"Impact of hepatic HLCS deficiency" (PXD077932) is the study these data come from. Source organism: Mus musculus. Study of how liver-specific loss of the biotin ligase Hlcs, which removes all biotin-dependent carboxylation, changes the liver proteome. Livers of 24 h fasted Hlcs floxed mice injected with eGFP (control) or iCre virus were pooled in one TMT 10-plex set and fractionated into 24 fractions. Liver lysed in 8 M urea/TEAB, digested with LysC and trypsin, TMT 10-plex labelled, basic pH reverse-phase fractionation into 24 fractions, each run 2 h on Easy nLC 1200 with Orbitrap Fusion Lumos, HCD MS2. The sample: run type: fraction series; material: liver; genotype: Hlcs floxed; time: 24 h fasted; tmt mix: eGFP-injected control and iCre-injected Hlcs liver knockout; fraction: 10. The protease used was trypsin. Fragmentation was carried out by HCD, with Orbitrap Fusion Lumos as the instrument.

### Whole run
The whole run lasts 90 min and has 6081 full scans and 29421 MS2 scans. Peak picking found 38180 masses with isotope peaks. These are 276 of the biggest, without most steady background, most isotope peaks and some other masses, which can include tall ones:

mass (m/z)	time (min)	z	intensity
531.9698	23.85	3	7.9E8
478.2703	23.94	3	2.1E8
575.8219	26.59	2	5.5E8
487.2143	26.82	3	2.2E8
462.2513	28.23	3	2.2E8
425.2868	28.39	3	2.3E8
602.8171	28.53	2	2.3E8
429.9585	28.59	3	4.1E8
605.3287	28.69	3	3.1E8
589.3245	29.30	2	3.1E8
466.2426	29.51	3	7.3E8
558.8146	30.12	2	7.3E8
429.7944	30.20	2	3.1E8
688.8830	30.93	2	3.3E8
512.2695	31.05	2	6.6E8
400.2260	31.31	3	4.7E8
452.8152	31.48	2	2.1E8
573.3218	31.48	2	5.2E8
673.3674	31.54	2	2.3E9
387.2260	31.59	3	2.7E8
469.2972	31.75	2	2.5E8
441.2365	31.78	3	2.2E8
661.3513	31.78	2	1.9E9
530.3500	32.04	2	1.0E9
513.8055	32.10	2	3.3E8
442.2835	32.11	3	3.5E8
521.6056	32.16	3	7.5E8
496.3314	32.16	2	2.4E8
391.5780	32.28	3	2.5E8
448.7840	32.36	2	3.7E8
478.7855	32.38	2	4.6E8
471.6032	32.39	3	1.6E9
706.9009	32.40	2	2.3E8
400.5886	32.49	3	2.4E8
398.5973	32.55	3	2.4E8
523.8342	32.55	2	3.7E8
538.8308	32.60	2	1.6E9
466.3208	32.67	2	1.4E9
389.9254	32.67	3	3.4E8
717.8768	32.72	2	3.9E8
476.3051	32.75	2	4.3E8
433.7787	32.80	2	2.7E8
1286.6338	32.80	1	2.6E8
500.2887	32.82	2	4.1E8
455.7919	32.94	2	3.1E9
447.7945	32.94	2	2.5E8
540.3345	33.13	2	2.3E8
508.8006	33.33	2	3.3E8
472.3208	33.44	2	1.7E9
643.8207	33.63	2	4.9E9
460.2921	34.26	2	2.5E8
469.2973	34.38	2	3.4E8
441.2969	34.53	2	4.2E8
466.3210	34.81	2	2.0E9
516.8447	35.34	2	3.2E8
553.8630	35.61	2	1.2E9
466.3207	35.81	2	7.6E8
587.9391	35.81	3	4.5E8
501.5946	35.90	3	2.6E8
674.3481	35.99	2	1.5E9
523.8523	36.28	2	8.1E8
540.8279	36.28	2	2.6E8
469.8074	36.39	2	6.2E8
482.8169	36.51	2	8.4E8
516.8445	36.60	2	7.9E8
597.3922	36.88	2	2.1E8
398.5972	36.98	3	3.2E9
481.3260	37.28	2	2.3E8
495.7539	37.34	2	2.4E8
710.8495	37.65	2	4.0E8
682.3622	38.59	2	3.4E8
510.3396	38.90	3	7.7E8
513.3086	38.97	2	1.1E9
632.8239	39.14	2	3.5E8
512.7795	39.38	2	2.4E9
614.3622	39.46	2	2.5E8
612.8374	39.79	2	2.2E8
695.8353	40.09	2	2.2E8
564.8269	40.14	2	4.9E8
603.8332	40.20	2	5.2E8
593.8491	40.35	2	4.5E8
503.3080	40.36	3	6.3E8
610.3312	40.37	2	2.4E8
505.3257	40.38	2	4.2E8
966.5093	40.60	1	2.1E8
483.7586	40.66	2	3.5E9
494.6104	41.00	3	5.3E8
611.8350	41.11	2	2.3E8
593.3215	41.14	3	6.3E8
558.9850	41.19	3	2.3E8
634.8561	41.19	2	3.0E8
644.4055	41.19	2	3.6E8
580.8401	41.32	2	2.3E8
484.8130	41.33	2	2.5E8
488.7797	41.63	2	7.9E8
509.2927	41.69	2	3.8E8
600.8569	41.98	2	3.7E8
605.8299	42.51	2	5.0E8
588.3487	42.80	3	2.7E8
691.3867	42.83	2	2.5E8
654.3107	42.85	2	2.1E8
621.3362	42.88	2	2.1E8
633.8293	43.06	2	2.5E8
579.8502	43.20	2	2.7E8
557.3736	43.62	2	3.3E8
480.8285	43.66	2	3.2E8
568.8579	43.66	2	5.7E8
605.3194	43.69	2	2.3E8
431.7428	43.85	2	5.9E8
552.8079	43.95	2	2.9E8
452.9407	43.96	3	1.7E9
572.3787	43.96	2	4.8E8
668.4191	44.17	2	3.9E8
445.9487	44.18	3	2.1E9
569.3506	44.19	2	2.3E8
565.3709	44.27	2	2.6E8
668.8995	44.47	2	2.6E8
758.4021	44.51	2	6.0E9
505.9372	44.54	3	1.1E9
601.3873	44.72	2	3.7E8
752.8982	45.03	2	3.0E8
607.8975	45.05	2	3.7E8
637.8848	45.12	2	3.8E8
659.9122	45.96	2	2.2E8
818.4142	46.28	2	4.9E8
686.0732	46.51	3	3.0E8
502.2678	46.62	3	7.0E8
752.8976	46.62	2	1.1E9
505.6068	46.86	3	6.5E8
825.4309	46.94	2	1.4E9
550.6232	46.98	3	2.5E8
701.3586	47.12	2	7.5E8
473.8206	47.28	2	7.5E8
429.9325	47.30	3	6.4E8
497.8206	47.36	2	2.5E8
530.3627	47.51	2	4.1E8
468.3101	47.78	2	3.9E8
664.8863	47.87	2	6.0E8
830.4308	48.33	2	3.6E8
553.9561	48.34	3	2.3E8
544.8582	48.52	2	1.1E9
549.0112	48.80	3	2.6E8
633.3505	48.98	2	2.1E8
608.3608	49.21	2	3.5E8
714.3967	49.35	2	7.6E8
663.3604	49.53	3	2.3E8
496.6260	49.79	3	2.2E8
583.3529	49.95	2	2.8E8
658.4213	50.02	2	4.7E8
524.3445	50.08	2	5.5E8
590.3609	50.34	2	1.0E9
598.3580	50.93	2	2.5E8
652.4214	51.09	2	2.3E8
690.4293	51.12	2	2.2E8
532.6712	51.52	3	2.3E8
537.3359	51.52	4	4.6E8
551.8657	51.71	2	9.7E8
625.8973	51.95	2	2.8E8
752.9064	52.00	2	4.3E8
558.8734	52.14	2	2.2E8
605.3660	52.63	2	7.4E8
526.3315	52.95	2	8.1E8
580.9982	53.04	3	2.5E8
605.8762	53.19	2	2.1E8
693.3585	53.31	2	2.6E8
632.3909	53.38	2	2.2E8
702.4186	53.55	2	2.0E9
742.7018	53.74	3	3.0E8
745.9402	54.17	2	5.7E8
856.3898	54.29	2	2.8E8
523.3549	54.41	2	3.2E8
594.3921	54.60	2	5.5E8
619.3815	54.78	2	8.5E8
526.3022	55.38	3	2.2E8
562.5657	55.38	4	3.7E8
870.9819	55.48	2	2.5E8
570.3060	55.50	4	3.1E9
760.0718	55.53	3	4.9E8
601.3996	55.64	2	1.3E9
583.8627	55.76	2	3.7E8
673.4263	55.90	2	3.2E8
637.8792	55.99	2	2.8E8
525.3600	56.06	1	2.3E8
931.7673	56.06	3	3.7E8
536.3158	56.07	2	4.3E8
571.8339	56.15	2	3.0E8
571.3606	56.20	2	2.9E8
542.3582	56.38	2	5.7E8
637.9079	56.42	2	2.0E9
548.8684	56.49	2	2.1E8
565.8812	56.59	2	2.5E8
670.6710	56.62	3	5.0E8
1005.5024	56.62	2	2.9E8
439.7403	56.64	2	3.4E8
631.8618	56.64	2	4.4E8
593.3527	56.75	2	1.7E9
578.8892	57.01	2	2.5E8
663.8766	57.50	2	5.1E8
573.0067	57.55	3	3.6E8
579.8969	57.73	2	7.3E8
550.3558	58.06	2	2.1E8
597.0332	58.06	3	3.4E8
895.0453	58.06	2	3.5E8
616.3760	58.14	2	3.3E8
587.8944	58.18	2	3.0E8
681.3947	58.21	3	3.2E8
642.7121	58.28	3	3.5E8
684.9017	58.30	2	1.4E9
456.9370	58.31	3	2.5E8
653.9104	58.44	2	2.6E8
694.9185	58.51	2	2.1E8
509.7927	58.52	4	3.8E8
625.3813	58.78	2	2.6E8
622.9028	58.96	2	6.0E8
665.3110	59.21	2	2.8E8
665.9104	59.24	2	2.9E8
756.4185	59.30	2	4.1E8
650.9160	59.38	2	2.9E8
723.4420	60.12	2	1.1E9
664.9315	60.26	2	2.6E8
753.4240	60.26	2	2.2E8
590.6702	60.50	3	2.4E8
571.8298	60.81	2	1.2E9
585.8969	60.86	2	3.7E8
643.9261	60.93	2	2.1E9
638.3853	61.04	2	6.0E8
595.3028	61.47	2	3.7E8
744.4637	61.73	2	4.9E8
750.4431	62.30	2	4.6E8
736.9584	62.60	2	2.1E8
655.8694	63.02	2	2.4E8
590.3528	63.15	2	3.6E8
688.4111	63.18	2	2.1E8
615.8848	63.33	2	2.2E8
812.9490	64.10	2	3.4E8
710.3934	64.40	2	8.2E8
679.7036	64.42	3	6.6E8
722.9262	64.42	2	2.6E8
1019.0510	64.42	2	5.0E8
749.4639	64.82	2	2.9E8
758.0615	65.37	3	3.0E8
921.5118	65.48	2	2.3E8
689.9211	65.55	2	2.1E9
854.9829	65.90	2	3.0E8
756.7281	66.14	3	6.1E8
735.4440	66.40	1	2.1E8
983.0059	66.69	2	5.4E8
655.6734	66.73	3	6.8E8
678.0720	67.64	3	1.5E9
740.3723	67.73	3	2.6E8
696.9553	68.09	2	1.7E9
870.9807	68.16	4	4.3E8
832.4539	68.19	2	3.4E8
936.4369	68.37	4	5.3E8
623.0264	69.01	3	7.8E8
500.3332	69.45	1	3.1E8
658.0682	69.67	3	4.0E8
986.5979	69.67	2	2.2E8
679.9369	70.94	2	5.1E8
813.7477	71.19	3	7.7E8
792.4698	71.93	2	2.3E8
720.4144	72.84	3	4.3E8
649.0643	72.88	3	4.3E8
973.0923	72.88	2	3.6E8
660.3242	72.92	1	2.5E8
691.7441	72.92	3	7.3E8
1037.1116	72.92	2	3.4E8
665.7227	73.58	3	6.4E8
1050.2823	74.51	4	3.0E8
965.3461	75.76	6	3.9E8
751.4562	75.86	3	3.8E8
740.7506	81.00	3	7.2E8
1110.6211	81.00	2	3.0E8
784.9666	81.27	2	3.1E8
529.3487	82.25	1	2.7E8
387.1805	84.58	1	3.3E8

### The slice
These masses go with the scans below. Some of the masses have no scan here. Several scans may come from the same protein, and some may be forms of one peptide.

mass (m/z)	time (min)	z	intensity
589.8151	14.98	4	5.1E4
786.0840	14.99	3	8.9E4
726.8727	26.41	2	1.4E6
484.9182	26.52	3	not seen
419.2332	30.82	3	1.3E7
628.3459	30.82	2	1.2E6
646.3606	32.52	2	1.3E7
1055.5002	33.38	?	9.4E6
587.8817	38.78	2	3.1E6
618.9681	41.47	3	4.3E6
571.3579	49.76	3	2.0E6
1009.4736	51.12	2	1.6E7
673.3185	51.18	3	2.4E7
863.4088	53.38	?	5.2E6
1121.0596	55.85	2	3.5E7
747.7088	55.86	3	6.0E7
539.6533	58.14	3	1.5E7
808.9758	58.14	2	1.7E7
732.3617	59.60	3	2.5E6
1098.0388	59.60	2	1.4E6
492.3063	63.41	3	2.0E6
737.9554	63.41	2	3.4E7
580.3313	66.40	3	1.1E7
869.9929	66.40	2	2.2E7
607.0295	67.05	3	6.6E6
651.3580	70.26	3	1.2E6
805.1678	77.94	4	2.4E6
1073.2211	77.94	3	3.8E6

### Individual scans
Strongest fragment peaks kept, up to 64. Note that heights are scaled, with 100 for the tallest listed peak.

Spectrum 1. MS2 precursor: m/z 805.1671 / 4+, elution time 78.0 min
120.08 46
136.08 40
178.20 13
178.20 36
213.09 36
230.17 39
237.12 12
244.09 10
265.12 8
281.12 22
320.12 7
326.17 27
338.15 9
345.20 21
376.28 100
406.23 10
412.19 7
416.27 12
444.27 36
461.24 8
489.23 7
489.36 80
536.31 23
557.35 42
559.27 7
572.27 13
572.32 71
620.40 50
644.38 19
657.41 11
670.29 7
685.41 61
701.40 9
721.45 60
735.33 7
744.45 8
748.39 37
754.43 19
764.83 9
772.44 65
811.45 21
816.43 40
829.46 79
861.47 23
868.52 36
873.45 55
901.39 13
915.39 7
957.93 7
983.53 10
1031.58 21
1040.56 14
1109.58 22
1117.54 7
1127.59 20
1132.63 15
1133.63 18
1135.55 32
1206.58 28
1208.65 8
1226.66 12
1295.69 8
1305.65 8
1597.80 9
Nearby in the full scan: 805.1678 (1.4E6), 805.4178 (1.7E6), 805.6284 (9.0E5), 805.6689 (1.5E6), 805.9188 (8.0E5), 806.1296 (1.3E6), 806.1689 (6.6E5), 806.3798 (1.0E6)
Peptide call: (tmt)-DVQLSGPGGSVQDGAPDLYTYFTMLK(tmt)
Est. probability: 99%
Also possible: n/a
Source protein: Thyroid hormone-inducible hepatic protein (Thrsp, Q62264)
Fragment annotation: 120.08 = imm(F), 136.08 = imm(Y), 213.09 = int. PD, 230.17 = tag ion, 237.12 = int. YT-CO, 244.09 = int. QD, 265.12 = int. YT, 326.17 = int. PDL, 345.20 = b1, 376.28 = y1, 412.19 = int. TYF, 416.27 = a2, 444.27 = b2, 489.23 = int. PDLY, 489.36 = y2, 572.32 = b3, 620.40 = y3, 657.41 = a4, 685.41 = b4, 721.45 = y4, 744.45 = a5, 754.43 = b5-H2O, 772.44 = b5, 811.45 = b6-H2O, 829.46 = b6, 868.52 = y5, 983.53 = b8, 1031.58 = y6, 1040.56 = b9, 1109.58 = b10-H2O, 1127.59 = b10, 1132.63 = y7, 1133.63 = y7 isotope, 1208.65 = b11-H2O, 1226.66 = b11, 1295.69 = y8, 1597.80 = b15

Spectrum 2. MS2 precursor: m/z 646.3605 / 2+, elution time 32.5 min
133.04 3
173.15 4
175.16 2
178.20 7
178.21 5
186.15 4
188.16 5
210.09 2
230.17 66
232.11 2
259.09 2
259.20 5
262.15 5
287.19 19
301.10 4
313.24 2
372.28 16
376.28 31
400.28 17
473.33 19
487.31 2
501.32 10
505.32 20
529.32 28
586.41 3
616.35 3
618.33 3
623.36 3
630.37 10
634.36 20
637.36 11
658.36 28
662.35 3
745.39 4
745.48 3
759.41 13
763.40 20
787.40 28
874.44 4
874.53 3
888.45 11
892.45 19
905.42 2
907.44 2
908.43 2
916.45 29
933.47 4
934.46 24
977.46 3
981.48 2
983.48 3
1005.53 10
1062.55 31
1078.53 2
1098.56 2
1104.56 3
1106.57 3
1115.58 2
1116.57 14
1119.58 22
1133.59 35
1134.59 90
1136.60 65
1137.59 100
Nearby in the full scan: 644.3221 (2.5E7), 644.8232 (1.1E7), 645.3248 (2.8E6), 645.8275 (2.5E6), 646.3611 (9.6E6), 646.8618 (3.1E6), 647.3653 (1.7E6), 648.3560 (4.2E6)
Peptide call: (tmt)-GLEEEEK(tmt)
Est. probability: 99%
Also possible: n/a
Source protein: ATP-dependent RNA helicase DHX29 (Dhx29, Q6PGC1)
Fragment annotation: 230.17 = tag ion, 259.20 = a1, 287.19 = b1, 372.28 = a2, 376.28 = y1, 400.28 = b2, 487.31 = y2-H2O, 501.32 = a3, 505.32 = y2, 529.32 = b3, 616.35 = y3-H2O, 630.37 = a4, 634.36 = y3, 637.36 = parent-H2O(2+), 658.36 = b4, 745.39 = y4-H2O, 759.41 = a5, 763.40 = y4, 787.40 = b5, 874.44 = y5-H2O, 888.45 = a6, 892.45 = y5, 916.45 = b6, 1005.53 = y6

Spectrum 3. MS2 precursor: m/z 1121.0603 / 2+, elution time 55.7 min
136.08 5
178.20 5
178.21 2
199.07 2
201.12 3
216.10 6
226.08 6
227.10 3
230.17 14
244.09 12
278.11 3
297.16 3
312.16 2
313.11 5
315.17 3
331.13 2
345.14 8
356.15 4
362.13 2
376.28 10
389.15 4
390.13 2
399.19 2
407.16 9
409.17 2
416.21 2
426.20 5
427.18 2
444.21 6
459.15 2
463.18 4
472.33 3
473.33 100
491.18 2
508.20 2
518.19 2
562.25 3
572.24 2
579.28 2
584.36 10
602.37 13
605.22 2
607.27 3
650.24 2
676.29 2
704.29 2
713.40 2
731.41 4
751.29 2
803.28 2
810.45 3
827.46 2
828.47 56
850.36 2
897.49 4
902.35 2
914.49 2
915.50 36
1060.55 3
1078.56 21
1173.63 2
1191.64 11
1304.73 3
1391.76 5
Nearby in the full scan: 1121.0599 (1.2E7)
Peptide call: VTNEYNESLLYSPEEPK(tmt)
Est. probability: 99%
Also possible: n/a
Source protein: NAD kinase 2, mitochondrial (Nadk2, Q8C5H8)
Fragment annotation: 136.08 = imm(Y), 201.12 = b2, 216.10 = int. TN, 226.08 = int. NE-H2O, 227.10 = int. PE, 230.17 = tag ion, 244.09 = int. NE, 278.11 = int. YN, 297.16 = b3-H2O, 313.11 = int. NES-H2O, 315.17 = b3, 331.13 = int. NES, 345.14 = int. TNE, 356.15 = int. PEE, 376.28 = y1, 389.15 = int. NEY-H2O, 407.16 = int. NEY, 416.21 = a4, 426.20 = b4-H2O, 427.18 = b4-NH3, 444.21 = b4, 473.33 = y2, 508.20 = int. TNEY, 579.28 = a5, 584.36 = y3-H2O, 602.37 = y3, 607.27 = b5, 704.29 = b6-NH3, 713.40 = y4-H2O, 731.41 = y4, 810.45 = y5-H2O, 828.47 = y5, 850.36 = b7, 897.49 = y6-H2O, 915.50 = y6, 1060.55 = y7-H2O, 1078.56 = y7, 1173.63 = y8-H2O, 1191.64 = y8, 1304.73 = y9, 1391.76 = y10

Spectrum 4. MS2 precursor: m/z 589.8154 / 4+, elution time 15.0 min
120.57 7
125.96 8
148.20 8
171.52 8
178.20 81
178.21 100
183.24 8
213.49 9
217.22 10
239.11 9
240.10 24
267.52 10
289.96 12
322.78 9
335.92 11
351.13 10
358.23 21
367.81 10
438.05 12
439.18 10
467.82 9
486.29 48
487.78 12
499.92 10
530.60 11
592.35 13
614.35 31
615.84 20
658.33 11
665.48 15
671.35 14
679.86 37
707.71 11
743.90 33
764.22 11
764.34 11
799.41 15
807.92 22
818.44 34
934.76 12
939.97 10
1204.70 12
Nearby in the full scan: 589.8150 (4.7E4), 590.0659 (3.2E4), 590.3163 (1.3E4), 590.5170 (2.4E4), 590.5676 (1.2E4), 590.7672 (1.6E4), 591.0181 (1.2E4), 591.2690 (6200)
Peptide call: (tmt)-QQQQQQQQQRPESEK(tmt)
Est. probability: 99%
Also possible: n/a
Source protein: ATP-dependent RNA helicase DHX29 (Dhx29, Q6PGC1)
Fragment annotation: 358.23 = b1, 486.29 = b2, 487.78 = y6(2+), 592.35 = y3, 614.35 = b3, 615.84 = y8(2+), 671.35 = y9-NH3(2+), 679.86 = y9(2+), 743.90 = y10(2+), 799.41 = y11-NH3(2+), 807.92 = y11(2+), 818.44 = y5

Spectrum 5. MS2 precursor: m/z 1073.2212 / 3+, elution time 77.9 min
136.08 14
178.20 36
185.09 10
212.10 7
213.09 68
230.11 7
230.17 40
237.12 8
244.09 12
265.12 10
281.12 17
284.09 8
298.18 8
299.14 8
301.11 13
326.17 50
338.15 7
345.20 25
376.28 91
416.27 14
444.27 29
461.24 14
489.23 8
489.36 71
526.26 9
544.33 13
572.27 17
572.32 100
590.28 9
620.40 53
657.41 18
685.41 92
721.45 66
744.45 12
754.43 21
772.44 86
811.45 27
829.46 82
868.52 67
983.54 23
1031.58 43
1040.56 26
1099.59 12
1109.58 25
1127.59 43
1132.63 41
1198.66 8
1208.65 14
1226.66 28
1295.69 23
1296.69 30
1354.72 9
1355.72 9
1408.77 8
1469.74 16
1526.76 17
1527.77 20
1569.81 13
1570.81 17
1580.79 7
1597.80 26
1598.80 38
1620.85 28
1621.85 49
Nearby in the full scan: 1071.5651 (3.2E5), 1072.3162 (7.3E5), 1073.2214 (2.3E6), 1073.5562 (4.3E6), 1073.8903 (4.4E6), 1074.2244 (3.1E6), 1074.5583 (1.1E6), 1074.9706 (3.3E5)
Same neutral mass as scan 1, at another charge and at about the same time. The peaks in common include scan 1's y1, y2, y3, y4, y5, y6, y7 and y8.
Peptide call: (tmt)-DVQLSGPGGSVQDGAPDLYTYFTMLK(tmt)
Est. probability: 99%
Also possible: n/a
Source protein: Thyroid hormone-inducible hepatic protein (Thrsp, Q62264)
Fragment annotation: 136.08 = imm(Y), 185.09 = int. PD-CO, 212.10 = int. GPG, 213.09 = int. PD, 230.17 = tag ion, 237.12 = int. YT-CO, 244.09 = int. QD, 265.12 = int. YT, 299.14 = int. SGPG, 301.11 = int. QDG, 326.17 = int. PDL, 345.20 = b1, 376.28 = y1, 416.27 = a2, 444.27 = b2, 489.23 = int. PDLY, 489.36 = y2, 526.26 = int. PGGSVQ, 544.33 = a3, 572.32 = b3, 590.28 = int. PDLYT, 620.40 = y3, 657.41 = a4, 685.41 = b4, 721.45 = y4, 744.45 = a5, 754.43 = b5-H2O, 772.44 = b5, 811.45 = b6-H2O, 829.46 = b6, 868.52 = y5, 983.54 = b8, 1031.58 = y6, 1040.56 = b9, 1099.59 = a10, 1109.58 = b10-H2O, 1127.59 = b10, 1132.63 = y7, 1198.66 = a11, 1208.65 = b11-H2O, 1226.66 = b11, 1295.69 = y8, 1296.69 = y8 isotope, 1354.72 = b12, 1355.72 = b12 isotope, 1408.77 = y9, 1469.74 = b13, 1526.76 = b14, 1527.77 = b14 isotope, 1569.81 = a15, 1570.81 = a15 isotope, 1580.79 = b15-NH3, 1597.80 = b15, 1598.80 = b15 isotope, 1620.85 = y11, 1621.85 = y11 isotope

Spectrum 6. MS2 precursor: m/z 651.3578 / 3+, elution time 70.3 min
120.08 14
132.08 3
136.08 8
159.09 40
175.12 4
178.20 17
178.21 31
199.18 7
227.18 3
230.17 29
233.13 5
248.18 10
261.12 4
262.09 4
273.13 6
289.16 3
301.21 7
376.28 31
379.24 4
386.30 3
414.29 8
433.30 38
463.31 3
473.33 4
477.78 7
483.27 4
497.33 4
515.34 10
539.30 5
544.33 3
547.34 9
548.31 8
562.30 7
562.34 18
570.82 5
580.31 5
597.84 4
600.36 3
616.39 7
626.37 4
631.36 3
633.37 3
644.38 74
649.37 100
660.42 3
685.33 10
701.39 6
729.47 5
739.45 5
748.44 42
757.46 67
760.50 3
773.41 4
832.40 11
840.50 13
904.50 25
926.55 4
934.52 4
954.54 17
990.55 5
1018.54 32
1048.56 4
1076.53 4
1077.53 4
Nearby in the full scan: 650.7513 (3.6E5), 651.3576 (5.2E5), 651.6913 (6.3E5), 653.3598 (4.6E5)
Peptide call: (tmt)-ALTELM(ox)NWVSEGK(tmt)
Est. probability: 99%
Also possible: n/a
Source protein: Prostaglandin reductase 1 (Ptgr1, Q91YR9)
Fragment annotation: 159.09 = imm(W), 230.17 = tag ion, 262.09 = int. M(ox)N, 301.21 = b1, 376.28 = y1, 386.30 = a2, 414.29 = b2, 433.30 = y2, 497.33 = b3-H2O, 515.34 = b3, 544.33 = y3-H2O, 562.34 = y3, 616.39 = a4, 626.37 = b4-H2O, 631.36 = y4-H2O, 644.38 = b4, 649.37 = y4, 729.47 = a5, 739.45 = b5-H2O, 748.44 = y5, 757.46 = b5, 840.50 = b6-CH4SO, 904.50 = b6, 934.52 = y6, 954.54 = b7-CH4SO, 990.55 = a7, 1018.54 = b7, 1048.56 = y7

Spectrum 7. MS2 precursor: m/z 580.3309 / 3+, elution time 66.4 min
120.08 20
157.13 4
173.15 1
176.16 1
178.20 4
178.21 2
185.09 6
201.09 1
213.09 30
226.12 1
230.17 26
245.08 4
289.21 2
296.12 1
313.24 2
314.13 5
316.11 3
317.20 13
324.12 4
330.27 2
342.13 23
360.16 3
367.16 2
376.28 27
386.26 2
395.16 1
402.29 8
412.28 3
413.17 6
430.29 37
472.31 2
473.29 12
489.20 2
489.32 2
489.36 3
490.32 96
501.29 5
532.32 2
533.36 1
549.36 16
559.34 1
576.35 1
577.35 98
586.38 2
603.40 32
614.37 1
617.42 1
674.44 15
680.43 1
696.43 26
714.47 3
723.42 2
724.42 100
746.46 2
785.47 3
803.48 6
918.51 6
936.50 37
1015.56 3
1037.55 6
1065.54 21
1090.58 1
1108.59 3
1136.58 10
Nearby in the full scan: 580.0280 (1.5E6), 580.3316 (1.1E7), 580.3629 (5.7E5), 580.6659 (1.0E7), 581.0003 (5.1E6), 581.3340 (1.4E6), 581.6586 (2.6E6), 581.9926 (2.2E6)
Peptide call: (tmt)-SLFFPDEAINK(tmt)
Est. probability: 99%
Also possible: n/a
Source protein: Glutamate--cysteine ligase catalytic subunit (Gclc, P97494)
Fragment annotation: 120.08 = imm(F), 185.09 = int. PD-CO, 201.09 = int. EA, 213.09 = int. PD, 230.17 = tag ion, 245.08 = int. DE, 289.21 = a1, 316.11 = int. DEA, 317.20 = b1, 324.12 = int. PDE-H2O, 342.13 = int. PDE, 360.16 = int. FPD, 376.28 = y1, 402.29 = a2, 412.28 = b2-H2O, 413.17 = int. PDEA, 430.29 = b2, 472.31 = y2-H2O, 473.29 = y2-NH3, 489.20 = int. FPDE, 490.32 = y2, 549.36 = a3, 559.34 = b3-H2O, 577.35 = b3, 586.38 = y3-NH3, 603.40 = y3, 674.44 = y4, 696.43 = a4, 724.42 = b4, 785.47 = y5-H2O, 803.48 = y5, 918.51 = y6, 936.50 = b6, 1015.56 = y7, 1037.55 = a7, 1065.54 = b7, 1108.59 = a8, 1136.58 = b8

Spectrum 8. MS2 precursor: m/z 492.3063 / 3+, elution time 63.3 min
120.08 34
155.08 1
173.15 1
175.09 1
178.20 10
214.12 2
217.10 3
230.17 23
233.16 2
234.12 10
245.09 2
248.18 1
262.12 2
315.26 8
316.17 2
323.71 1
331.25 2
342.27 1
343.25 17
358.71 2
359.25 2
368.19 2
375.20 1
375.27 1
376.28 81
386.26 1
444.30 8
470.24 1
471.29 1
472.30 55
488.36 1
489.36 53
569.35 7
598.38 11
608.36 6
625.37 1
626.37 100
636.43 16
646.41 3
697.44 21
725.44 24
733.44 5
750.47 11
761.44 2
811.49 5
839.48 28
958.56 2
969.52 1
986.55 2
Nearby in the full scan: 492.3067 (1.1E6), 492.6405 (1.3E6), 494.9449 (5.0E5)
Peptide call: (tmt)-IEPGVNFLK(tmt)
Est. probability: 99%
Also possible: n/a
Source protein: Vesicular integral-membrane protein VIP36 (Lman2, Q9DBH5)
Fragment annotation: 120.08 = imm(F), 155.08 = int. PG, 214.12 = int. VN, 230.17 = tag ion, 234.12 = int. NF-CO, 262.12 = int. NF, 315.26 = a1, 343.25 = b1, 359.25 = y1-NH3, 368.19 = int. PGVN, 375.20 = int. NFL, 376.28 = y1, 444.30 = a2, 472.30 = b2, 489.36 = y2, 569.35 = b3, 598.38 = a4, 608.36 = b4-H2O, 626.37 = b4, 636.43 = y3, 697.44 = a5, 725.44 = b5, 733.44 = y4-NH3, 750.47 = y4, 811.49 = a6, 839.48 = b6, 958.56 = a7, 969.52 = b7-NH3, 986.55 = b7

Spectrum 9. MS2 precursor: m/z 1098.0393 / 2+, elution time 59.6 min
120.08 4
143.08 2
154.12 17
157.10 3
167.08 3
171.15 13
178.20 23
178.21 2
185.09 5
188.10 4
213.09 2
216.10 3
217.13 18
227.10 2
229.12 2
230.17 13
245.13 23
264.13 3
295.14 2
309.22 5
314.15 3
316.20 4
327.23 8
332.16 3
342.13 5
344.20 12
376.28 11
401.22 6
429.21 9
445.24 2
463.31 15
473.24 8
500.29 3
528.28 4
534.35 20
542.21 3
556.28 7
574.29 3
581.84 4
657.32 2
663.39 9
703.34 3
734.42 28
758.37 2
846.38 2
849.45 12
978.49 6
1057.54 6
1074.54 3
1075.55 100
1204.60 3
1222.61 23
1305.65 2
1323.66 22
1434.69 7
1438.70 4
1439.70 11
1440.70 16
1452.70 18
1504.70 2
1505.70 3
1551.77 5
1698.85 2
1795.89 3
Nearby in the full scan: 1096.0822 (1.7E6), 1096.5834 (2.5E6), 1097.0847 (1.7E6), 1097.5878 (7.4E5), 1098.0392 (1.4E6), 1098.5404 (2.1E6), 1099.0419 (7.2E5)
Peptide call: NTPSPFVETFPEDAEASK(tmt)
Est. probability: 99%
Also possible: n/a
Source protein: Glutamate--cysteine ligase catalytic subunit (Gclc, P97494)
Fragment annotation: 120.08 = imm(F), 157.10 = int. PS-CO, 167.08 = int. PS-H2O, 185.09 = int. PS, 188.10 = a2, 216.10 = b2, 217.13 = int. PF-CO, 227.10 = int. PE, 229.12 = int. VE, 230.17 = tag ion, 245.13 = int. PF, 295.14 = b3-H2O, 314.15 = int. SPF-H2O, 332.16 = int. SPF, 342.13 = int. PED, 344.20 = int. PFV, 376.28 = y1, 429.21 = int. PSPF, 463.31 = y2, 473.24 = int. PFVE, 528.28 = int. PSPFV, 534.35 = y3, 542.21 = int. PEDAE, 574.29 = int. PFVET, 657.32 = int. PSPFVE, 663.39 = y4, 734.42 = y5, 849.45 = y6, 978.49 = y7, 1057.54 = y8-H2O, 1075.55 = y8, 1204.60 = y9-H2O, 1222.61 = y9, 1305.65 = y10-H2O, 1323.66 = y10, 1434.69 = y11-H2O, 1452.70 = y11, 1551.77 = y12, 1698.85 = y13, 1795.89 = y14

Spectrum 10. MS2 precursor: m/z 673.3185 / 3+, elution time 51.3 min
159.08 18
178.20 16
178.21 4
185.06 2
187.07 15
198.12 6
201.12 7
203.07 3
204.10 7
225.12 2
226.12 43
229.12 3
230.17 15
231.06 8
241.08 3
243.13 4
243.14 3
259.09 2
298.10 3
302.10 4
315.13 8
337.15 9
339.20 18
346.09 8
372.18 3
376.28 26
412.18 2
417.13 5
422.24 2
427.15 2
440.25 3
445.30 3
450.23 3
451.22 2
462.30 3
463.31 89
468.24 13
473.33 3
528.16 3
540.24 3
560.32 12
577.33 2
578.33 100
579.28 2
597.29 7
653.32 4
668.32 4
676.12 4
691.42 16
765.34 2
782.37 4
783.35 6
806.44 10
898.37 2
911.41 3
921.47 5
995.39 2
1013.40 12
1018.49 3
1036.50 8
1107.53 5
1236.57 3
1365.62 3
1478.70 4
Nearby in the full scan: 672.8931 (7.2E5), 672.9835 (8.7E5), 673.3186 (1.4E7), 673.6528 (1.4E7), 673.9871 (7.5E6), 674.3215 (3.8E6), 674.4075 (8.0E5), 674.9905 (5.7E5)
Peptide call: DAQPQLEEADDDLDSK(tmt)
Est. probability: 99%
Also possible: n/a
Source protein: Rho GDP-dissociation inhibitor 2 (Arhgdib, Q61599)
Fragment annotation: 159.08 = a2, 185.06 = int. DS-H2O, 187.07 = b2, 198.12 = int. QP-CO, 201.12 = int. DL-CO, 203.07 = int. DS, 225.12 = int. LE-H2O, 226.12 = int. QP, 229.12 = int. DL, 230.17 = tag ion, 231.06 = int. DD, 241.08 = int. EE-H2O, 243.13 = int. LE, 259.09 = int. EE, 298.10 = b3-NH3, 302.10 = int. ADD, 315.13 = b3, 339.20 = int. PQL, 346.09 = int. DDD, 372.18 = int. LEE, 376.28 = y1, 412.18 = b4, 417.13 = int. ADDD, 445.30 = y2-H2O, 463.31 = y2, 468.24 = int. PQLE, 540.24 = b5, 560.32 = y3-H2O, 578.33 = y3, 597.29 = int. PQLEE, 653.32 = b6, 668.32 = int. PQLEEA, 691.42 = y4, 765.34 = b7-NH3, 782.37 = b7, 806.44 = y5, 911.41 = b8, 921.47 = y6, 1018.49 = y7-H2O, 1036.50 = y7, 1107.53 = y8, 1236.57 = y9, 1365.62 = y10, 1478.70 = y11

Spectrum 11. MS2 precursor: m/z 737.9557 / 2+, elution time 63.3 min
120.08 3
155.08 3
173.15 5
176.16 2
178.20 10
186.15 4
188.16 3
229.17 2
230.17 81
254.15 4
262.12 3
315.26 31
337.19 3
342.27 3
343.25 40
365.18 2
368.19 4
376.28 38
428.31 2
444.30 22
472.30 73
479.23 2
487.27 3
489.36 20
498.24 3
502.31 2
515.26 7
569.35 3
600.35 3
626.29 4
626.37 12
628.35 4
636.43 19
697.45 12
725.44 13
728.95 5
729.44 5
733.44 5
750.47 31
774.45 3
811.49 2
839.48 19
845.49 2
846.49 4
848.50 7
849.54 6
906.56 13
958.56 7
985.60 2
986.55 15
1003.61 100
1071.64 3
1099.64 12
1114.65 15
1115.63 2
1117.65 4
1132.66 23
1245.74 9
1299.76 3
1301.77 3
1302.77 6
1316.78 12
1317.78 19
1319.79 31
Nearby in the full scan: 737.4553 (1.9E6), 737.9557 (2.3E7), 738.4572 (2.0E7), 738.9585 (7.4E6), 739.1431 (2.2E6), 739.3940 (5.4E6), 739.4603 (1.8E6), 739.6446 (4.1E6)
Same neutral mass as scan 8, at another charge and at about the same time. Shared peaks include scan 8's b4, b5, b6, b7, y1, y2, y3 and y4.
Peptide call: (tmt)-IEPGVNFLK(tmt)
Est. probability: 99%
Also possible: n/a
Source protein: Vesicular integral-membrane protein VIP36 (Lman2, Q9DBH5)
Fragment annotation: 120.08 = imm(F), 155.08 = int. PG, 230.17 = tag ion, 254.15 = int. PGV, 262.12 = int. NF, 315.26 = a1, 343.25 = b1, 368.19 = int. PGVN, 376.28 = y1, 444.30 = a2, 472.30 = b2, 489.36 = y2, 502.31 = y7(2+), 515.26 = int. PGVNF, 569.35 = b3, 626.37 = b4, 628.35 = int. PGVNFL, 636.43 = y3, 697.45 = a5, 725.44 = b5, 728.95 = parent-H2O(2+), 729.44 = parent-NH3(2+), 733.44 = y4-NH3, 750.47 = y4, 811.49 = a6, 839.48 = b6, 849.54 = y5, 906.56 = y6, 958.56 = a7, 986.55 = b7, 1003.61 = y7, 1071.64 = a8, 1099.64 = b8, 1114.65 = y8-H2O, 1115.63 = y8-NH3, 1132.66 = y8

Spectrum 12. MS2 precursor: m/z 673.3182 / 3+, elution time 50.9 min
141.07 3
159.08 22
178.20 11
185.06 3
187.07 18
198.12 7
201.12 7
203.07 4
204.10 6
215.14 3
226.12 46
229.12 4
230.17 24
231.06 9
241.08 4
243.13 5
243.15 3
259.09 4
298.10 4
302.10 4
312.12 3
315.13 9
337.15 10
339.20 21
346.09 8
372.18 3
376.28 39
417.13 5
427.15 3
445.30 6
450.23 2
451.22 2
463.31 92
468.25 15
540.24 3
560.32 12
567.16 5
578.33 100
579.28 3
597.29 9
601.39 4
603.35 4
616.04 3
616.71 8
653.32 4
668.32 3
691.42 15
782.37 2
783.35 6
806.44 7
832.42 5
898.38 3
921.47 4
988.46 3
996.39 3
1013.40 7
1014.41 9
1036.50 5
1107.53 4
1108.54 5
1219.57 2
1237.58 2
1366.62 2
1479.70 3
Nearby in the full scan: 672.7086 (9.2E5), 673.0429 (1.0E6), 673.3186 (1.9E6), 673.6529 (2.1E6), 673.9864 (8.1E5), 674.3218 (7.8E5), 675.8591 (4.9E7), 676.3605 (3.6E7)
Same precursor as scan 10 and at about the same time. Recurring here: that scan's y1, y2, y3, y4, y5, y6, y7 and y8.
Peptide call: DAQPQLEEADDDLDSK(tmt)
Est. probability: 99%
Also possible: n/a
Source protein: Rho GDP-dissociation inhibitor 2 (Arhgdib, Q61599)
Fragment annotation: 159.08 = a2, 185.06 = int. DS-H2O, 187.07 = b2, 198.12 = int. QP-CO, 201.12 = int. DL-CO, 203.07 = int. DS, 215.14 = int. LE-CO, 226.12 = int. QP, 229.12 = int. DL, 230.17 = tag ion, 231.06 = int. DD, 241.08 = int. EE-H2O, 243.13 = int. LE, 259.09 = int. EE, 298.10 = b3-NH3, 302.10 = int. ADD, 315.13 = b3, 339.20 = int. PQL, 346.09 = int. DDD, 372.18 = int. LEE, 376.28 = y1, 417.13 = int. ADDD, 445.30 = y2-H2O, 463.31 = y2, 468.25 = int. PQLE, 540.24 = b5, 560.32 = y3-H2O, 578.33 = y3, 597.29 = int. PQLEE, 653.32 = b6, 668.32 = int. PQLEEA, 691.42 = y4, 782.37 = b7, 806.44 = y5, 921.47 = y6, 1036.50 = y7, 1107.53 = y8, 1108.54 = y8 isotope

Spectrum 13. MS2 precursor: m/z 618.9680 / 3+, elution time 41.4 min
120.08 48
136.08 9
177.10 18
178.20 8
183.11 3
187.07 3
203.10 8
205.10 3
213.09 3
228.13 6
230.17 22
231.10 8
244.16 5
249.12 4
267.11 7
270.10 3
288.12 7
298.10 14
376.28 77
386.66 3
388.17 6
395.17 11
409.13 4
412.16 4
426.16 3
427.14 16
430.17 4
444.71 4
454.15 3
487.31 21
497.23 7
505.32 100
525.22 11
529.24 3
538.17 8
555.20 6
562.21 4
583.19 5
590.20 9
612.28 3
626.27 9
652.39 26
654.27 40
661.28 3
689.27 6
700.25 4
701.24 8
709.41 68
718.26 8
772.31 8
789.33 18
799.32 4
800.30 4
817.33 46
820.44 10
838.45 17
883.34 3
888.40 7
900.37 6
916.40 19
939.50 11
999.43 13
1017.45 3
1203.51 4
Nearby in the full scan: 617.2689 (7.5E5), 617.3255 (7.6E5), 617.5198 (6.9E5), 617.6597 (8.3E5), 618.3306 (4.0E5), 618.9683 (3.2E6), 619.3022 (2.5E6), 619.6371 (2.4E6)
Peptide call: VQC(cam)HEYVTEGFEK(tmt)
Est. probability: 99%
Also possible: n/a
Source protein: Prostaglandin reductase 1 (Ptgr1, Q91YR9)
Fragment annotation: 120.08 = imm(F), 136.08 = imm(Y), 177.10 = int. GF-CO, 187.07 = int. EG, 203.10 = int. TE-CO, 205.10 = int. GF, 213.09 = int. TE-H2O, 228.13 = b2, 230.17 = tag ion, 231.10 = int. TE, 244.16 = y2-H2O(2+), 267.11 = int. HE, 270.10 = int. C(cam)H-CO, 288.12 = int. TEG, 298.10 = int. C(cam)H, 376.28 = y1, 388.17 = b3, 409.13 = int. C(cam)HE-H2O, 412.16 = int. HEY-H2O, 426.16 = int. QC(cam)H, 427.14 = int. C(cam)HE, 430.17 = int. HEY, 487.31 = y2-H2O, 497.23 = a4, 505.32 = y2, 525.22 = b4, 529.24 = int. HEYV, 555.20 = int. QC(cam)HE, 590.20 = int. C(cam)HEY, 626.27 = a5, 652.39 = y3, 654.27 = b5, 709.41 = y4, 789.33 = a6, 799.32 = b6-H2O, 800.30 = b6-NH3, 817.33 = b6, 820.44 = y5-H2O, 838.45 = y5, 888.40 = a7, 916.40 = b7, 939.50 = y6, 999.43 = b8-H2O, 1017.45 = b8, 1203.51 = b10

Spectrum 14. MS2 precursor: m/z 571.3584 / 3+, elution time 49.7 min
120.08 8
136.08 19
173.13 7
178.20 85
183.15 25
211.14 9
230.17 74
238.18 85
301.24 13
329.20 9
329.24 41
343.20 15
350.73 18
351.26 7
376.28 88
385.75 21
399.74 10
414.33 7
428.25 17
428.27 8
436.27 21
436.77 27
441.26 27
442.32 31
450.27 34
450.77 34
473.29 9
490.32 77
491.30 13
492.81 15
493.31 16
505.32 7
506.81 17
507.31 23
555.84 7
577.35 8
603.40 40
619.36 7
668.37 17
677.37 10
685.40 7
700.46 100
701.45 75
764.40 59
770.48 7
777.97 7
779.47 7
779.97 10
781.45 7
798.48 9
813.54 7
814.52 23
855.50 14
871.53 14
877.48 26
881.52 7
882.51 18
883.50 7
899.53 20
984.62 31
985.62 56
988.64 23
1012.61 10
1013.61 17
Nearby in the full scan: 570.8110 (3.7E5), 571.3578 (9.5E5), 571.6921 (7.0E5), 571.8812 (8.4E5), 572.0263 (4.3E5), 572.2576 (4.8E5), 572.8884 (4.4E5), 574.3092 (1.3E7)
Peptide call: (tmt)-RQGNLTLPLNK(tmt)
Est. probability: 99%
Also possible: n/a
Source protein: NAD kinase 2, mitochondrial (Nadk2, Q8C5H8)
Fragment annotation: 230.17 = tag ion, 343.20 = b4(2+), 350.73 = y4(2+), 376.28 = y1, 399.74 = b5(2+), 441.26 = b6-H2O(2+), 450.27 = b6(2+), 450.77 = b6(2+) isotope, 473.29 = y2-NH3, 490.32 = y2, 506.81 = b7(2+), 603.40 = y3, 668.37 = b4-NH3, 685.40 = b4, 700.46 = y4, 770.48 = a5, 781.45 = b5-NH3, 798.48 = b5, 813.54 = y5, 871.53 = a6, 881.52 = b6-H2O, 899.53 = b6, 984.62 = a7, 1012.61 = b7

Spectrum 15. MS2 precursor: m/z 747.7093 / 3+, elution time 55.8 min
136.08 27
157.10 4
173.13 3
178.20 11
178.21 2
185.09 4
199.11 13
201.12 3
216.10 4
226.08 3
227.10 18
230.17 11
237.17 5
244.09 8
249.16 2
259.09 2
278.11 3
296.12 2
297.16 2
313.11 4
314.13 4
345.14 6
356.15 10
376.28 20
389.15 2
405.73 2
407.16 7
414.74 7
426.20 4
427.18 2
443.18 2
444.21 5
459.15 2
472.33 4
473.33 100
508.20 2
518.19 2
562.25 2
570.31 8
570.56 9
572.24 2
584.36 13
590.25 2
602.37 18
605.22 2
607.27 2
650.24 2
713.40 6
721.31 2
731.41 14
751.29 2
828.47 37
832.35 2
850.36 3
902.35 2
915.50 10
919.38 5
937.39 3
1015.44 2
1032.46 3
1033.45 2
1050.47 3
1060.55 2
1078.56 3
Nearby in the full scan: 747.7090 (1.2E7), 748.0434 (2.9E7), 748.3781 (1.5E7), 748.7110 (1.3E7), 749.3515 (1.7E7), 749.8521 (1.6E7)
The same neutral mass as scan 3, at another charge and at about the same time. The peaks in common include scan 3's b7, y1, y2, y3, y4, y5, y6 and y7.
Peptide call: VTNEYNESLLYSPEEPK(tmt)
Est. probability: 99%
Also possible: n/a
Source protein: NAD kinase 2, mitochondrial (Nadk2, Q8C5H8)
Fragment annotation: 136.08 = imm(Y), 157.10 = int. SP-CO, 173.13 = a2, 185.09 = int. SP, 199.11 = int. PE-CO, 201.12 = b2, 216.10 = int. TN, 226.08 = int. NE-H2O, 227.10 = int. PE, 230.17 = tag ion, 237.17 = y2(2+), 244.09 = int. NE, 259.09 = int. EE, 278.11 = int. YN, 296.12 = int. SPE-H2O, 297.16 = b3-H2O, 314.13 = int. SPE, 345.14 = int. TNE, 356.15 = int. PEE, 376.28 = y1, 389.15 = int. NEY-H2O, 405.73 = y5-H2O(2+), 407.16 = int. NEY, 414.74 = y5(2+), 426.20 = b4-H2O, 427.18 = b4-NH3, 443.18 = int. SPEE, 444.21 = b4, 473.33 = y2, 508.20 = int. TNEY, 584.36 = y3-H2O, 590.25 = b5-NH3, 602.37 = y3, 607.27 = b5, 713.40 = y4-H2O, 721.31 = b6, 731.41 = y4, 828.47 = y5, 832.35 = b7-H2O, 850.36 = b7, 915.50 = y6, 919.38 = b8-H2O, 937.39 = b8, 1032.46 = b9-H2O, 1033.45 = b9-NH3, 1050.47 = b9, 1060.55 = y7-H2O, 1078.56 = y7

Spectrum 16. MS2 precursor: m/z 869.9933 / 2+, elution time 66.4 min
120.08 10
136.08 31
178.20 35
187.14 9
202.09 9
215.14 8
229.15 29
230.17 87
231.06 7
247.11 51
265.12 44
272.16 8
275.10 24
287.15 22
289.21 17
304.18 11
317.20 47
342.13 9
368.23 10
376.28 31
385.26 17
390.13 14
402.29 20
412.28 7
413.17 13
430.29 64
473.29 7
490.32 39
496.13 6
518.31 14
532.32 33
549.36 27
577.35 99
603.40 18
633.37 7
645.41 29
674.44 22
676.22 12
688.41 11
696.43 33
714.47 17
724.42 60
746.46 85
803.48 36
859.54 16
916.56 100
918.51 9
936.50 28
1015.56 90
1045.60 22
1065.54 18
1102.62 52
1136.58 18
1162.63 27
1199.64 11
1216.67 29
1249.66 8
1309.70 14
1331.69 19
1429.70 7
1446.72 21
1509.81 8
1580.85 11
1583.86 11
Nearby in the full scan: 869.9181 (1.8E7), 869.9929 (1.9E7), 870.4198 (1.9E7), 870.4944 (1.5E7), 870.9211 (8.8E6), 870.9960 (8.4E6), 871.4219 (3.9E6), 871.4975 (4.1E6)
The same neutral mass as scan 7, at another charge and at about the same time. Shared peaks include that scan's b8, y1, y2, y3, y4, y5, y6 and y7.
Peptide call: (tmt)-SLFFPDEAINK(tmt)
Est. probability: 99%
Also possible: n/a
Source protein: Glutamate--cysteine ligase catalytic subunit (Gclc, P97494)
Fragment annotation: 120.08 = imm(F), 230.17 = tag ion, 289.21 = a1, 317.20 = b1, 342.13 = int. PDE, 376.28 = y1, 402.29 = a2, 412.28 = b2-H2O, 413.17 = int. PDEA, 430.29 = b2, 473.29 = y2-NH3, 490.32 = y2, 549.36 = a3, 577.35 = b3, 603.40 = y3, 674.44 = y4, 696.43 = a4, 724.42 = b4, 803.48 = y5, 918.51 = y6, 936.50 = b6, 1015.56 = y7, 1065.54 = b7, 1136.58 = b8, 1162.63 = y8, 1249.66 = b9, 1309.70 = y9

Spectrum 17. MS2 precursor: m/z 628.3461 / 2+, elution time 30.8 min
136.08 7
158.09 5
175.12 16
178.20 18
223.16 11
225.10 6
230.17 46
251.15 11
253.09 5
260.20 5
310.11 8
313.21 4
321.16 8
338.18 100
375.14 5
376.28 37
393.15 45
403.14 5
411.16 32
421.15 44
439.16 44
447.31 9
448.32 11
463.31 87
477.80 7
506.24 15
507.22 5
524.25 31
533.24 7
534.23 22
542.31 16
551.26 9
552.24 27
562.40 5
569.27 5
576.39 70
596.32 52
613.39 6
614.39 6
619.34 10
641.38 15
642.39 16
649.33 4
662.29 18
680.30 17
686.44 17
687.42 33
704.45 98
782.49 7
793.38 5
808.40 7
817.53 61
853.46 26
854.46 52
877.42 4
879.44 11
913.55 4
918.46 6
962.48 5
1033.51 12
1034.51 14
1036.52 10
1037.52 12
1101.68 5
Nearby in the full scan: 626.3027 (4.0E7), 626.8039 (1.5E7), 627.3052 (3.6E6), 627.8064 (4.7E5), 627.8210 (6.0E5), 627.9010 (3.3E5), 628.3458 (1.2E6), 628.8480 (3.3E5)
Peptide call: EGDHLQISK(tmt)
Est. probability: 99%
Also possible: n/a
Source protein: Palmitoyl-protein thioesterase 1 (Ppt1, O88531)
Fragment annotation: 223.16 = int. HL-CO, 225.10 = int. DH-CO, 230.17 = tag ion, 251.15 = int. HL, 253.09 = int. DH, 310.11 = int. GDH, 376.28 = y1, 411.16 = a4, 421.15 = b4-H2O, 439.16 = b4, 463.31 = y2, 477.80 = y6(2+), 524.25 = a5, 534.23 = b5-H2O, 552.24 = b5, 576.39 = y3, 619.34 = parent-H2O(2+), 662.29 = b6-H2O, 680.30 = b6, 686.44 = y4-H2O, 687.42 = y4-NH3, 704.45 = y4, 793.38 = b7, 817.53 = y5

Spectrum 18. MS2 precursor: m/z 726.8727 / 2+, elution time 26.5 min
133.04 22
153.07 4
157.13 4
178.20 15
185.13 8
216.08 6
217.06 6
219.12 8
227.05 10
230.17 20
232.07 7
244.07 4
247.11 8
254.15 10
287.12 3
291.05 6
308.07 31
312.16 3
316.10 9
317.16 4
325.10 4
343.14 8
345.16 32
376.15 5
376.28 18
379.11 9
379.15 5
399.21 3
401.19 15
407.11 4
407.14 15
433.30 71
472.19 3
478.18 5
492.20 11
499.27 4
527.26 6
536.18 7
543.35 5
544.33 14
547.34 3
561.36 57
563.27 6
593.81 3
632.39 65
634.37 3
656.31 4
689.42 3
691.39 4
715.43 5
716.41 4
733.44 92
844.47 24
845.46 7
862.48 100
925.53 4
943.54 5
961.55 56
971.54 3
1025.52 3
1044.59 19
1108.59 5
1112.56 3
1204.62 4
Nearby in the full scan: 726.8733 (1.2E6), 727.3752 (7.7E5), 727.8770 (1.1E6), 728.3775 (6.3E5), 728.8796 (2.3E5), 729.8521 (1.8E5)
Peptide call: LAC(cam)M(ox)VETAQGK(tmt)
Est. probability: 99%
Also possible: n/a
Source protein: ATP-dependent RNA helicase DHX29 (Dhx29, Q6PGC1)
Fragment annotation: 133.04 = imm(C(cam)), 157.13 = a2, 185.13 = b2, 219.12 = int. M(ox)V-CO, 230.17 = tag ion, 232.07 = int. AC(cam), 247.11 = int. M(ox)V, 308.07 = int. C(cam)M(ox), 317.16 = a3, 345.16 = b3, 376.15 = int. M(ox)VE, 376.28 = y1, 379.11 = int. AC(cam)M(ox), 407.14 = int. C(cam)M(ox)V, 433.30 = y2, 478.18 = int. AC(cam)M(ox)V, 492.20 = b4, 527.26 = b5-CH4SO, 536.18 = int. C(cam)M(ox)VE, 543.35 = y3-H2O, 544.33 = y3-NH3, 561.36 = y3, 632.39 = y4, 656.31 = b6-CH4SO, 715.43 = y5-H2O, 716.41 = y5-NH3, 733.44 = y5, 844.47 = y6-H2O, 845.46 = y6-NH3, 862.48 = y6, 943.54 = y7-H2O, 961.55 = y7, 1044.59 = y8-CH4SO, 1108.59 = y8, 1204.62 = y9-CH4SO

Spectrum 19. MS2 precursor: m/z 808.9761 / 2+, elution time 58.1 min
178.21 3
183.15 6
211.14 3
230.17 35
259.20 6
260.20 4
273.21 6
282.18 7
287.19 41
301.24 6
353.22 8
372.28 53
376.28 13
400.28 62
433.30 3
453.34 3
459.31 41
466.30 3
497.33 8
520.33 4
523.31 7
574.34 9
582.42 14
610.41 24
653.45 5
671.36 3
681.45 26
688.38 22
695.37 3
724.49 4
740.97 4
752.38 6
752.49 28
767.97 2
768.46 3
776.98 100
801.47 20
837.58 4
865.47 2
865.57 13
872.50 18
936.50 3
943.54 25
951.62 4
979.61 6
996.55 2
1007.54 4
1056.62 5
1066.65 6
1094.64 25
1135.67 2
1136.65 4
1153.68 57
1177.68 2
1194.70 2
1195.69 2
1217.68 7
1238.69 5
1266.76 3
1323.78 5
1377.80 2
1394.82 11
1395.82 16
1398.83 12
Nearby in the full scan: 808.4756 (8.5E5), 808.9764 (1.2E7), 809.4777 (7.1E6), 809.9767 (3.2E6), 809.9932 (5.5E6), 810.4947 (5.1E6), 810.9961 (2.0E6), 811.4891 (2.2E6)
Peptide call: (tmt)-GLPIAAINDM(ox)K(tmt)
Est. probability: 99%
Also possible: n/a
Source protein: Mitochondrial pyruvate carrier 1 (Mpc1, P63030)
Fragment annotation: 230.17 = tag ion, 259.20 = a1, 282.18 = int. PIA, 287.19 = b1, 353.22 = int. PIAA, 372.28 = a2, 376.28 = y1, 400.28 = b2, 459.31 = y2-CH4SO, 466.30 = int. PIAAI, 497.33 = b3, 523.31 = y2, 574.34 = y3-CH4SO, 582.42 = a4, 610.41 = b4, 653.45 = a5, 681.45 = b5, 688.38 = y4-CH4SO, 724.49 = a6, 752.38 = y4, 752.49 = b6, 776.98 = parent-CH4SO(2+), 801.47 = y5-CH4SO, 837.58 = a7, 865.47 = y5, 865.57 = b7, 872.50 = y6-CH4SO, 936.50 = y6, 943.54 = y7-CH4SO, 951.62 = a8, 979.61 = b8, 1007.54 = y7, 1056.62 = y8-CH4SO, 1066.65 = a9, 1094.64 = b9, 1153.68 = y9-CH4SO, 1177.68 = b10-CH4SO, 1217.68 = y9, 1266.76 = y10-CH4SO

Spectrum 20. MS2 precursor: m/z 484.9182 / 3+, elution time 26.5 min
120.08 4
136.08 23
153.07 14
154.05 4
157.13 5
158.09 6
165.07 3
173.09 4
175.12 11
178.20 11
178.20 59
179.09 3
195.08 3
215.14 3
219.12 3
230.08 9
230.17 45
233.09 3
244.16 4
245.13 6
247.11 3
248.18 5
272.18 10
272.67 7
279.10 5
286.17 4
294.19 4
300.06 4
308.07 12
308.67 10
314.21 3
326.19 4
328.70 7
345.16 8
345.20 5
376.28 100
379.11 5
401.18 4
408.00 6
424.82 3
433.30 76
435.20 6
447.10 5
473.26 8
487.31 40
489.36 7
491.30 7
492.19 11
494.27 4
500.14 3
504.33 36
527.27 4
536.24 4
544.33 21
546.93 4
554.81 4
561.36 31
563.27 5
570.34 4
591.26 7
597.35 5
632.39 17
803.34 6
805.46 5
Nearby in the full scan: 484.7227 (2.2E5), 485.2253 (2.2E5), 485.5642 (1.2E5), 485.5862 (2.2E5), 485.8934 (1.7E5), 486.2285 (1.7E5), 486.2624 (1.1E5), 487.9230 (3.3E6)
Same neutral mass as scan 18, in a different charge state and at about the same time. Shared peaks include scan 18's b3, b4, y1, y2, y3 and y4.
Peptide call: LAC(cam)M(ox)VETAQGK(tmt)
Est. probability: 99%
Also possible: n/a
Source protein: ATP-dependent RNA helicase DHX29 (Dhx29, Q6PGC1)
Fragment annotation: 157.13 = a2, 230.17 = tag ion, 272.67 = y3-NH3(2+), 345.16 = b3, 376.28 = y1, 379.11 = int. AC(cam)M(ox), 433.30 = y2, 492.19 = b4, 527.27 = b5-CH4SO, 544.33 = y3-NH3, 561.36 = y3, 563.27 = a5, 591.26 = b5, 632.39 = y4, 803.34 = b7-H2O

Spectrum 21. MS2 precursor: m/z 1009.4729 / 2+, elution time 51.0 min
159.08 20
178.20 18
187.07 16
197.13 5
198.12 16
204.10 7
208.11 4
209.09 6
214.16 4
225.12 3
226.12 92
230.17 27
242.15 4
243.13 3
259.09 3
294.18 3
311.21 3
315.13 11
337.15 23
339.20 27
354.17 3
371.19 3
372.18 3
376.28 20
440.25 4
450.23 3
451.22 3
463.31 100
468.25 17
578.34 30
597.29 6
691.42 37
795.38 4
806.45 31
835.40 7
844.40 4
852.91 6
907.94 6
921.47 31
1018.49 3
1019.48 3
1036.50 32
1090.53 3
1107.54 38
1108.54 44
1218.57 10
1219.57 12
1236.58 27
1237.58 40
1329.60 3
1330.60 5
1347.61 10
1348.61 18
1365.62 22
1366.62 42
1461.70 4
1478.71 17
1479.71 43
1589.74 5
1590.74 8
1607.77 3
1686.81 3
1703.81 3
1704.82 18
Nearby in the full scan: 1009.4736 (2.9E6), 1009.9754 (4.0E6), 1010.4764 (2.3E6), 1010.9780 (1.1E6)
Same neutral mass as scan 12, in a different charge state and at about the same time. The peaks in common include that scan's y1, y2, y3, y4, y5, y6, y7 and y8.
Peptide call: DAQPQLEEADDDLDSK(tmt)
Est. probability: 99%
Also possible: n/a
Source protein: Rho GDP-dissociation inhibitor 2 (Arhgdib, Q61599)
Fragment annotation: 159.08 = a2, 187.07 = b2, 198.12 = int. QP-CO, 214.16 = int. QL-CO, 225.12 = int. LE-H2O, 226.12 = int. QP, 230.17 = tag ion, 242.15 = int. QL, 243.13 = int. LE, 259.09 = int. EE, 315.13 = b3, 339.20 = int. PQL, 354.17 = int. LEE-H2O, 371.19 = int. QLE, 372.18 = int. LEE, 376.28 = y1, 463.31 = y2, 468.25 = int. PQLE, 578.34 = y3, 597.29 = int. PQLEE, 691.42 = y4, 806.45 = y5, 921.47 = y6, 1018.49 = y7-H2O, 1019.48 = y7-H2O isotope, 1036.50 = y7, 1107.54 = y8, 1108.54 = y8 isotope, 1218.57 = y9-H2O, 1219.57 = y9-H2O isotope, 1236.58 = y9, 1237.58 = y9 isotope, 1347.61 = y10-H2O, 1365.62 = y10, 1478.71 = y11, 1589.74 = y12-NH3, 1590.74 = y12-NH3 isotope, 1703.81 = y13

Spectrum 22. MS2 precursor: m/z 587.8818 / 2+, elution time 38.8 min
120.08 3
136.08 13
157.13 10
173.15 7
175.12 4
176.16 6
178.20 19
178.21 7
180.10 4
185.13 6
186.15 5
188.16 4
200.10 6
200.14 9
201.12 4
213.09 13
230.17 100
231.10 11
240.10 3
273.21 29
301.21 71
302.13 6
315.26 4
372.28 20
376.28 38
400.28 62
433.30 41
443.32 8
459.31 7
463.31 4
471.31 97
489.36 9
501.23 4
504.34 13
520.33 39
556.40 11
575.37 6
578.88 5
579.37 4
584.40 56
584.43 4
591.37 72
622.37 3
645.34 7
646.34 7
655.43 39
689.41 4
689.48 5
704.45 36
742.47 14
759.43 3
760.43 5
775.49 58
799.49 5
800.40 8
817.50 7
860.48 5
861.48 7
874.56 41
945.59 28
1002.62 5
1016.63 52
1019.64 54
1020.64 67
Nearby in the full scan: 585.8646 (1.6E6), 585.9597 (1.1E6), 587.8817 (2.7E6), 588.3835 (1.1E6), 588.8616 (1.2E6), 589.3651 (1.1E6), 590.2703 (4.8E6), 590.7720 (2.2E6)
Peptide call: (tmt)-AVAIASGK(tmt)
Est. probability: 99%
Also possible: n/a
Source protein: Pro-cathepsin H (Ctsh, P49935)
Fragment annotation: 157.13 = int. AI-CO, 185.13 = int. AI, 230.17 = tag ion, 273.21 = a1, 301.21 = b1, 372.28 = a2, 376.28 = y1, 400.28 = b2, 433.30 = y2, 443.32 = a3, 471.31 = b3, 520.33 = y3, 556.40 = a4, 578.88 = parent-H2O(2+), 579.37 = parent-NH3(2+), 584.40 = b4, 591.37 = y4, 655.43 = b5, 704.45 = y5, 742.47 = b6, 775.49 = y6, 799.49 = b7, 874.56 = y7

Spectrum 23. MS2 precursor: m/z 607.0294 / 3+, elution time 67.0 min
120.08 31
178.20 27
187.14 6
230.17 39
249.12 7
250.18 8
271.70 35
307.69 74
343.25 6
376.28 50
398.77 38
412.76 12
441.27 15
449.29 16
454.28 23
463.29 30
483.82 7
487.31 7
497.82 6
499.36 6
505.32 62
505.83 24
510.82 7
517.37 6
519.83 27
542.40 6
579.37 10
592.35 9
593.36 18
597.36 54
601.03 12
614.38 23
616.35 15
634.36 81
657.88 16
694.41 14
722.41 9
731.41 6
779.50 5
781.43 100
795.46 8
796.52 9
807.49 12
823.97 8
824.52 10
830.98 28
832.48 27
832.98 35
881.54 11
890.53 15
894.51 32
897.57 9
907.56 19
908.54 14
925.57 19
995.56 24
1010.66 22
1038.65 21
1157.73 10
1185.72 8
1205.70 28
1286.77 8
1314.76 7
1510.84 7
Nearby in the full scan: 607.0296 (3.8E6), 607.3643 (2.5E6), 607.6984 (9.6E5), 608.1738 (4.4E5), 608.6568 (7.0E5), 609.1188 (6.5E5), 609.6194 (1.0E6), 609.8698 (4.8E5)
Peptide call: (tmt)-IRDPLTLFEEK(tmt)
Est. probability: 99%
Also possible: n/a
Source protein: Glutamate--cysteine ligase catalytic subunit (Gclc, P97494)
Fragment annotation: 120.08 = imm(F), 230.17 = tag ion, 250.18 = b2(2+), 307.69 = b3(2+), 343.25 = b1, 376.28 = y1, 412.76 = b5(2+), 454.28 = b6-H2O(2+), 463.29 = b6(2+), 487.31 = y2-H2O, 499.36 = b2, 505.32 = y2, 510.82 = b7-H2O(2+), 519.83 = b7(2+), 593.36 = b8(2+), 597.36 = b3-NH3, 601.03 = parent-H2O(3+), 614.38 = b3, 616.35 = y3-H2O, 634.36 = y3, 657.88 = b9(2+), 694.41 = b4-NH3, 722.41 = b10(2+), 781.43 = y4, 796.52 = a5, 807.49 = b5-NH3, 824.52 = b5, 894.51 = y5, 897.57 = a6, 907.56 = b6-H2O, 908.54 = b6-NH3, 925.57 = b6, 995.56 = y6, 1010.66 = a7, 1038.65 = b7, 1157.73 = a8, 1185.72 = b8, 1205.70 = y8, 1286.77 = a9, 1314.76 = b9

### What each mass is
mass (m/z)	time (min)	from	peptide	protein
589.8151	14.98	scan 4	(tmt)-QQQQQQQQQRPESEK(tmt)	Dhx29
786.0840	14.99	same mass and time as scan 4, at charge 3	(tmt)-QQQQQQQQQRPESEK(tmt)	Dhx29
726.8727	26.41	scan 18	LAC(cam)M(ox)VETAQGK(tmt)	Dhx29
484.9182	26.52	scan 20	LAC(cam)M(ox)VETAQGK(tmt)	Dhx29
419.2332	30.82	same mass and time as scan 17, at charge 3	EGDHLQISK(tmt)	Ppt1
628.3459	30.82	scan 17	EGDHLQISK(tmt)	Ppt1
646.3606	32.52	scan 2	(tmt)-GLEEEEK(tmt)	Dhx29
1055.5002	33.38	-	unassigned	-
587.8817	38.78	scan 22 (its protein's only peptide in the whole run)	(tmt)-AVAIASGK(tmt)	Ctsh (rests on one peptide)
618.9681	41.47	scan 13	VQC(cam)HEYVTEGFEK(tmt)	Ptgr1
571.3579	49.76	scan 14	(tmt)-RQGNLTLPLNK(tmt)	Nadk2
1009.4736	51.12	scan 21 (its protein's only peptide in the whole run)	DAQPQLEEADDDLDSK(tmt)	Arhgdib (rests on one peptide)
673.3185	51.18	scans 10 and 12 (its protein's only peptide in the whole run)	DAQPQLEEADDDLDSK(tmt)	Arhgdib (rests on one peptide)
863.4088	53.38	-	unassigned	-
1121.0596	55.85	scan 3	VTNEYNESLLYSPEEPK(tmt)	Nadk2
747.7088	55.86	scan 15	VTNEYNESLLYSPEEPK(tmt)	Nadk2
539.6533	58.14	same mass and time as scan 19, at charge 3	(tmt)-GLPIAAINDM(ox)K(tmt)	Mpc1
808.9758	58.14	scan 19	(tmt)-GLPIAAINDM(ox)K(tmt)	Mpc1
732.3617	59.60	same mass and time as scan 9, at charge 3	NTPSPFVETFPEDAEASK(tmt)	Gclc
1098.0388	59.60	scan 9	NTPSPFVETFPEDAEASK(tmt)	Gclc
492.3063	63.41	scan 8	(tmt)-IEPGVNFLK(tmt)	Lman2
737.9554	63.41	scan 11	(tmt)-IEPGVNFLK(tmt)	Lman2
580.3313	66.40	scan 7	(tmt)-SLFFPDEAINK(tmt)	Gclc
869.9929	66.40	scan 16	(tmt)-SLFFPDEAINK(tmt)	Gclc
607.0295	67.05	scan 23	(tmt)-IRDPLTLFEEK(tmt)	Gclc
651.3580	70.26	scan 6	(tmt)-ALTELM(ox)NWVSEGK(tmt)	Ptgr1
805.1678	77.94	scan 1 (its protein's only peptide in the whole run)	(tmt)-DVQLSGPGGSVQDGAPDLYTYFTMLK(tmt)	Thrsp (rests on one peptide)
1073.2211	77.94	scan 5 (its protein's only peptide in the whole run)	(tmt)-DVQLSGPGGSVQDGAPDLYTYFTMLK(tmt)	Thrsp (rests on one peptide)

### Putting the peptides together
- Scans 2, 4, 18 and 20: 3 peptides of ATP-dependent RNA helicase DHX29 (Dhx29, Q6PGC1). These scans cover residues 249-255, 499-513 and 1239-1249 of its 1365 residues.
- Scans 3, 14 and 15: 2 peptides of NAD kinase 2, mitochondrial (Nadk2, Q8C5H8). These scans cover residues 350-360 and 366-382 of its 452 residues.
- Scans 6 and 13: 2 peptides of Prostaglandin reductase 1 (Ptgr1, Q91YR9). These scans cover residues 283-308 of its 329 residues.
- Scans 7, 9, 16 and 23: 3 peptides of Glutamate--cysteine ligase catalytic subunit (Gclc, P97494). These scans cover residues 172-182, 212-229 and 376-386 of its 637 residues.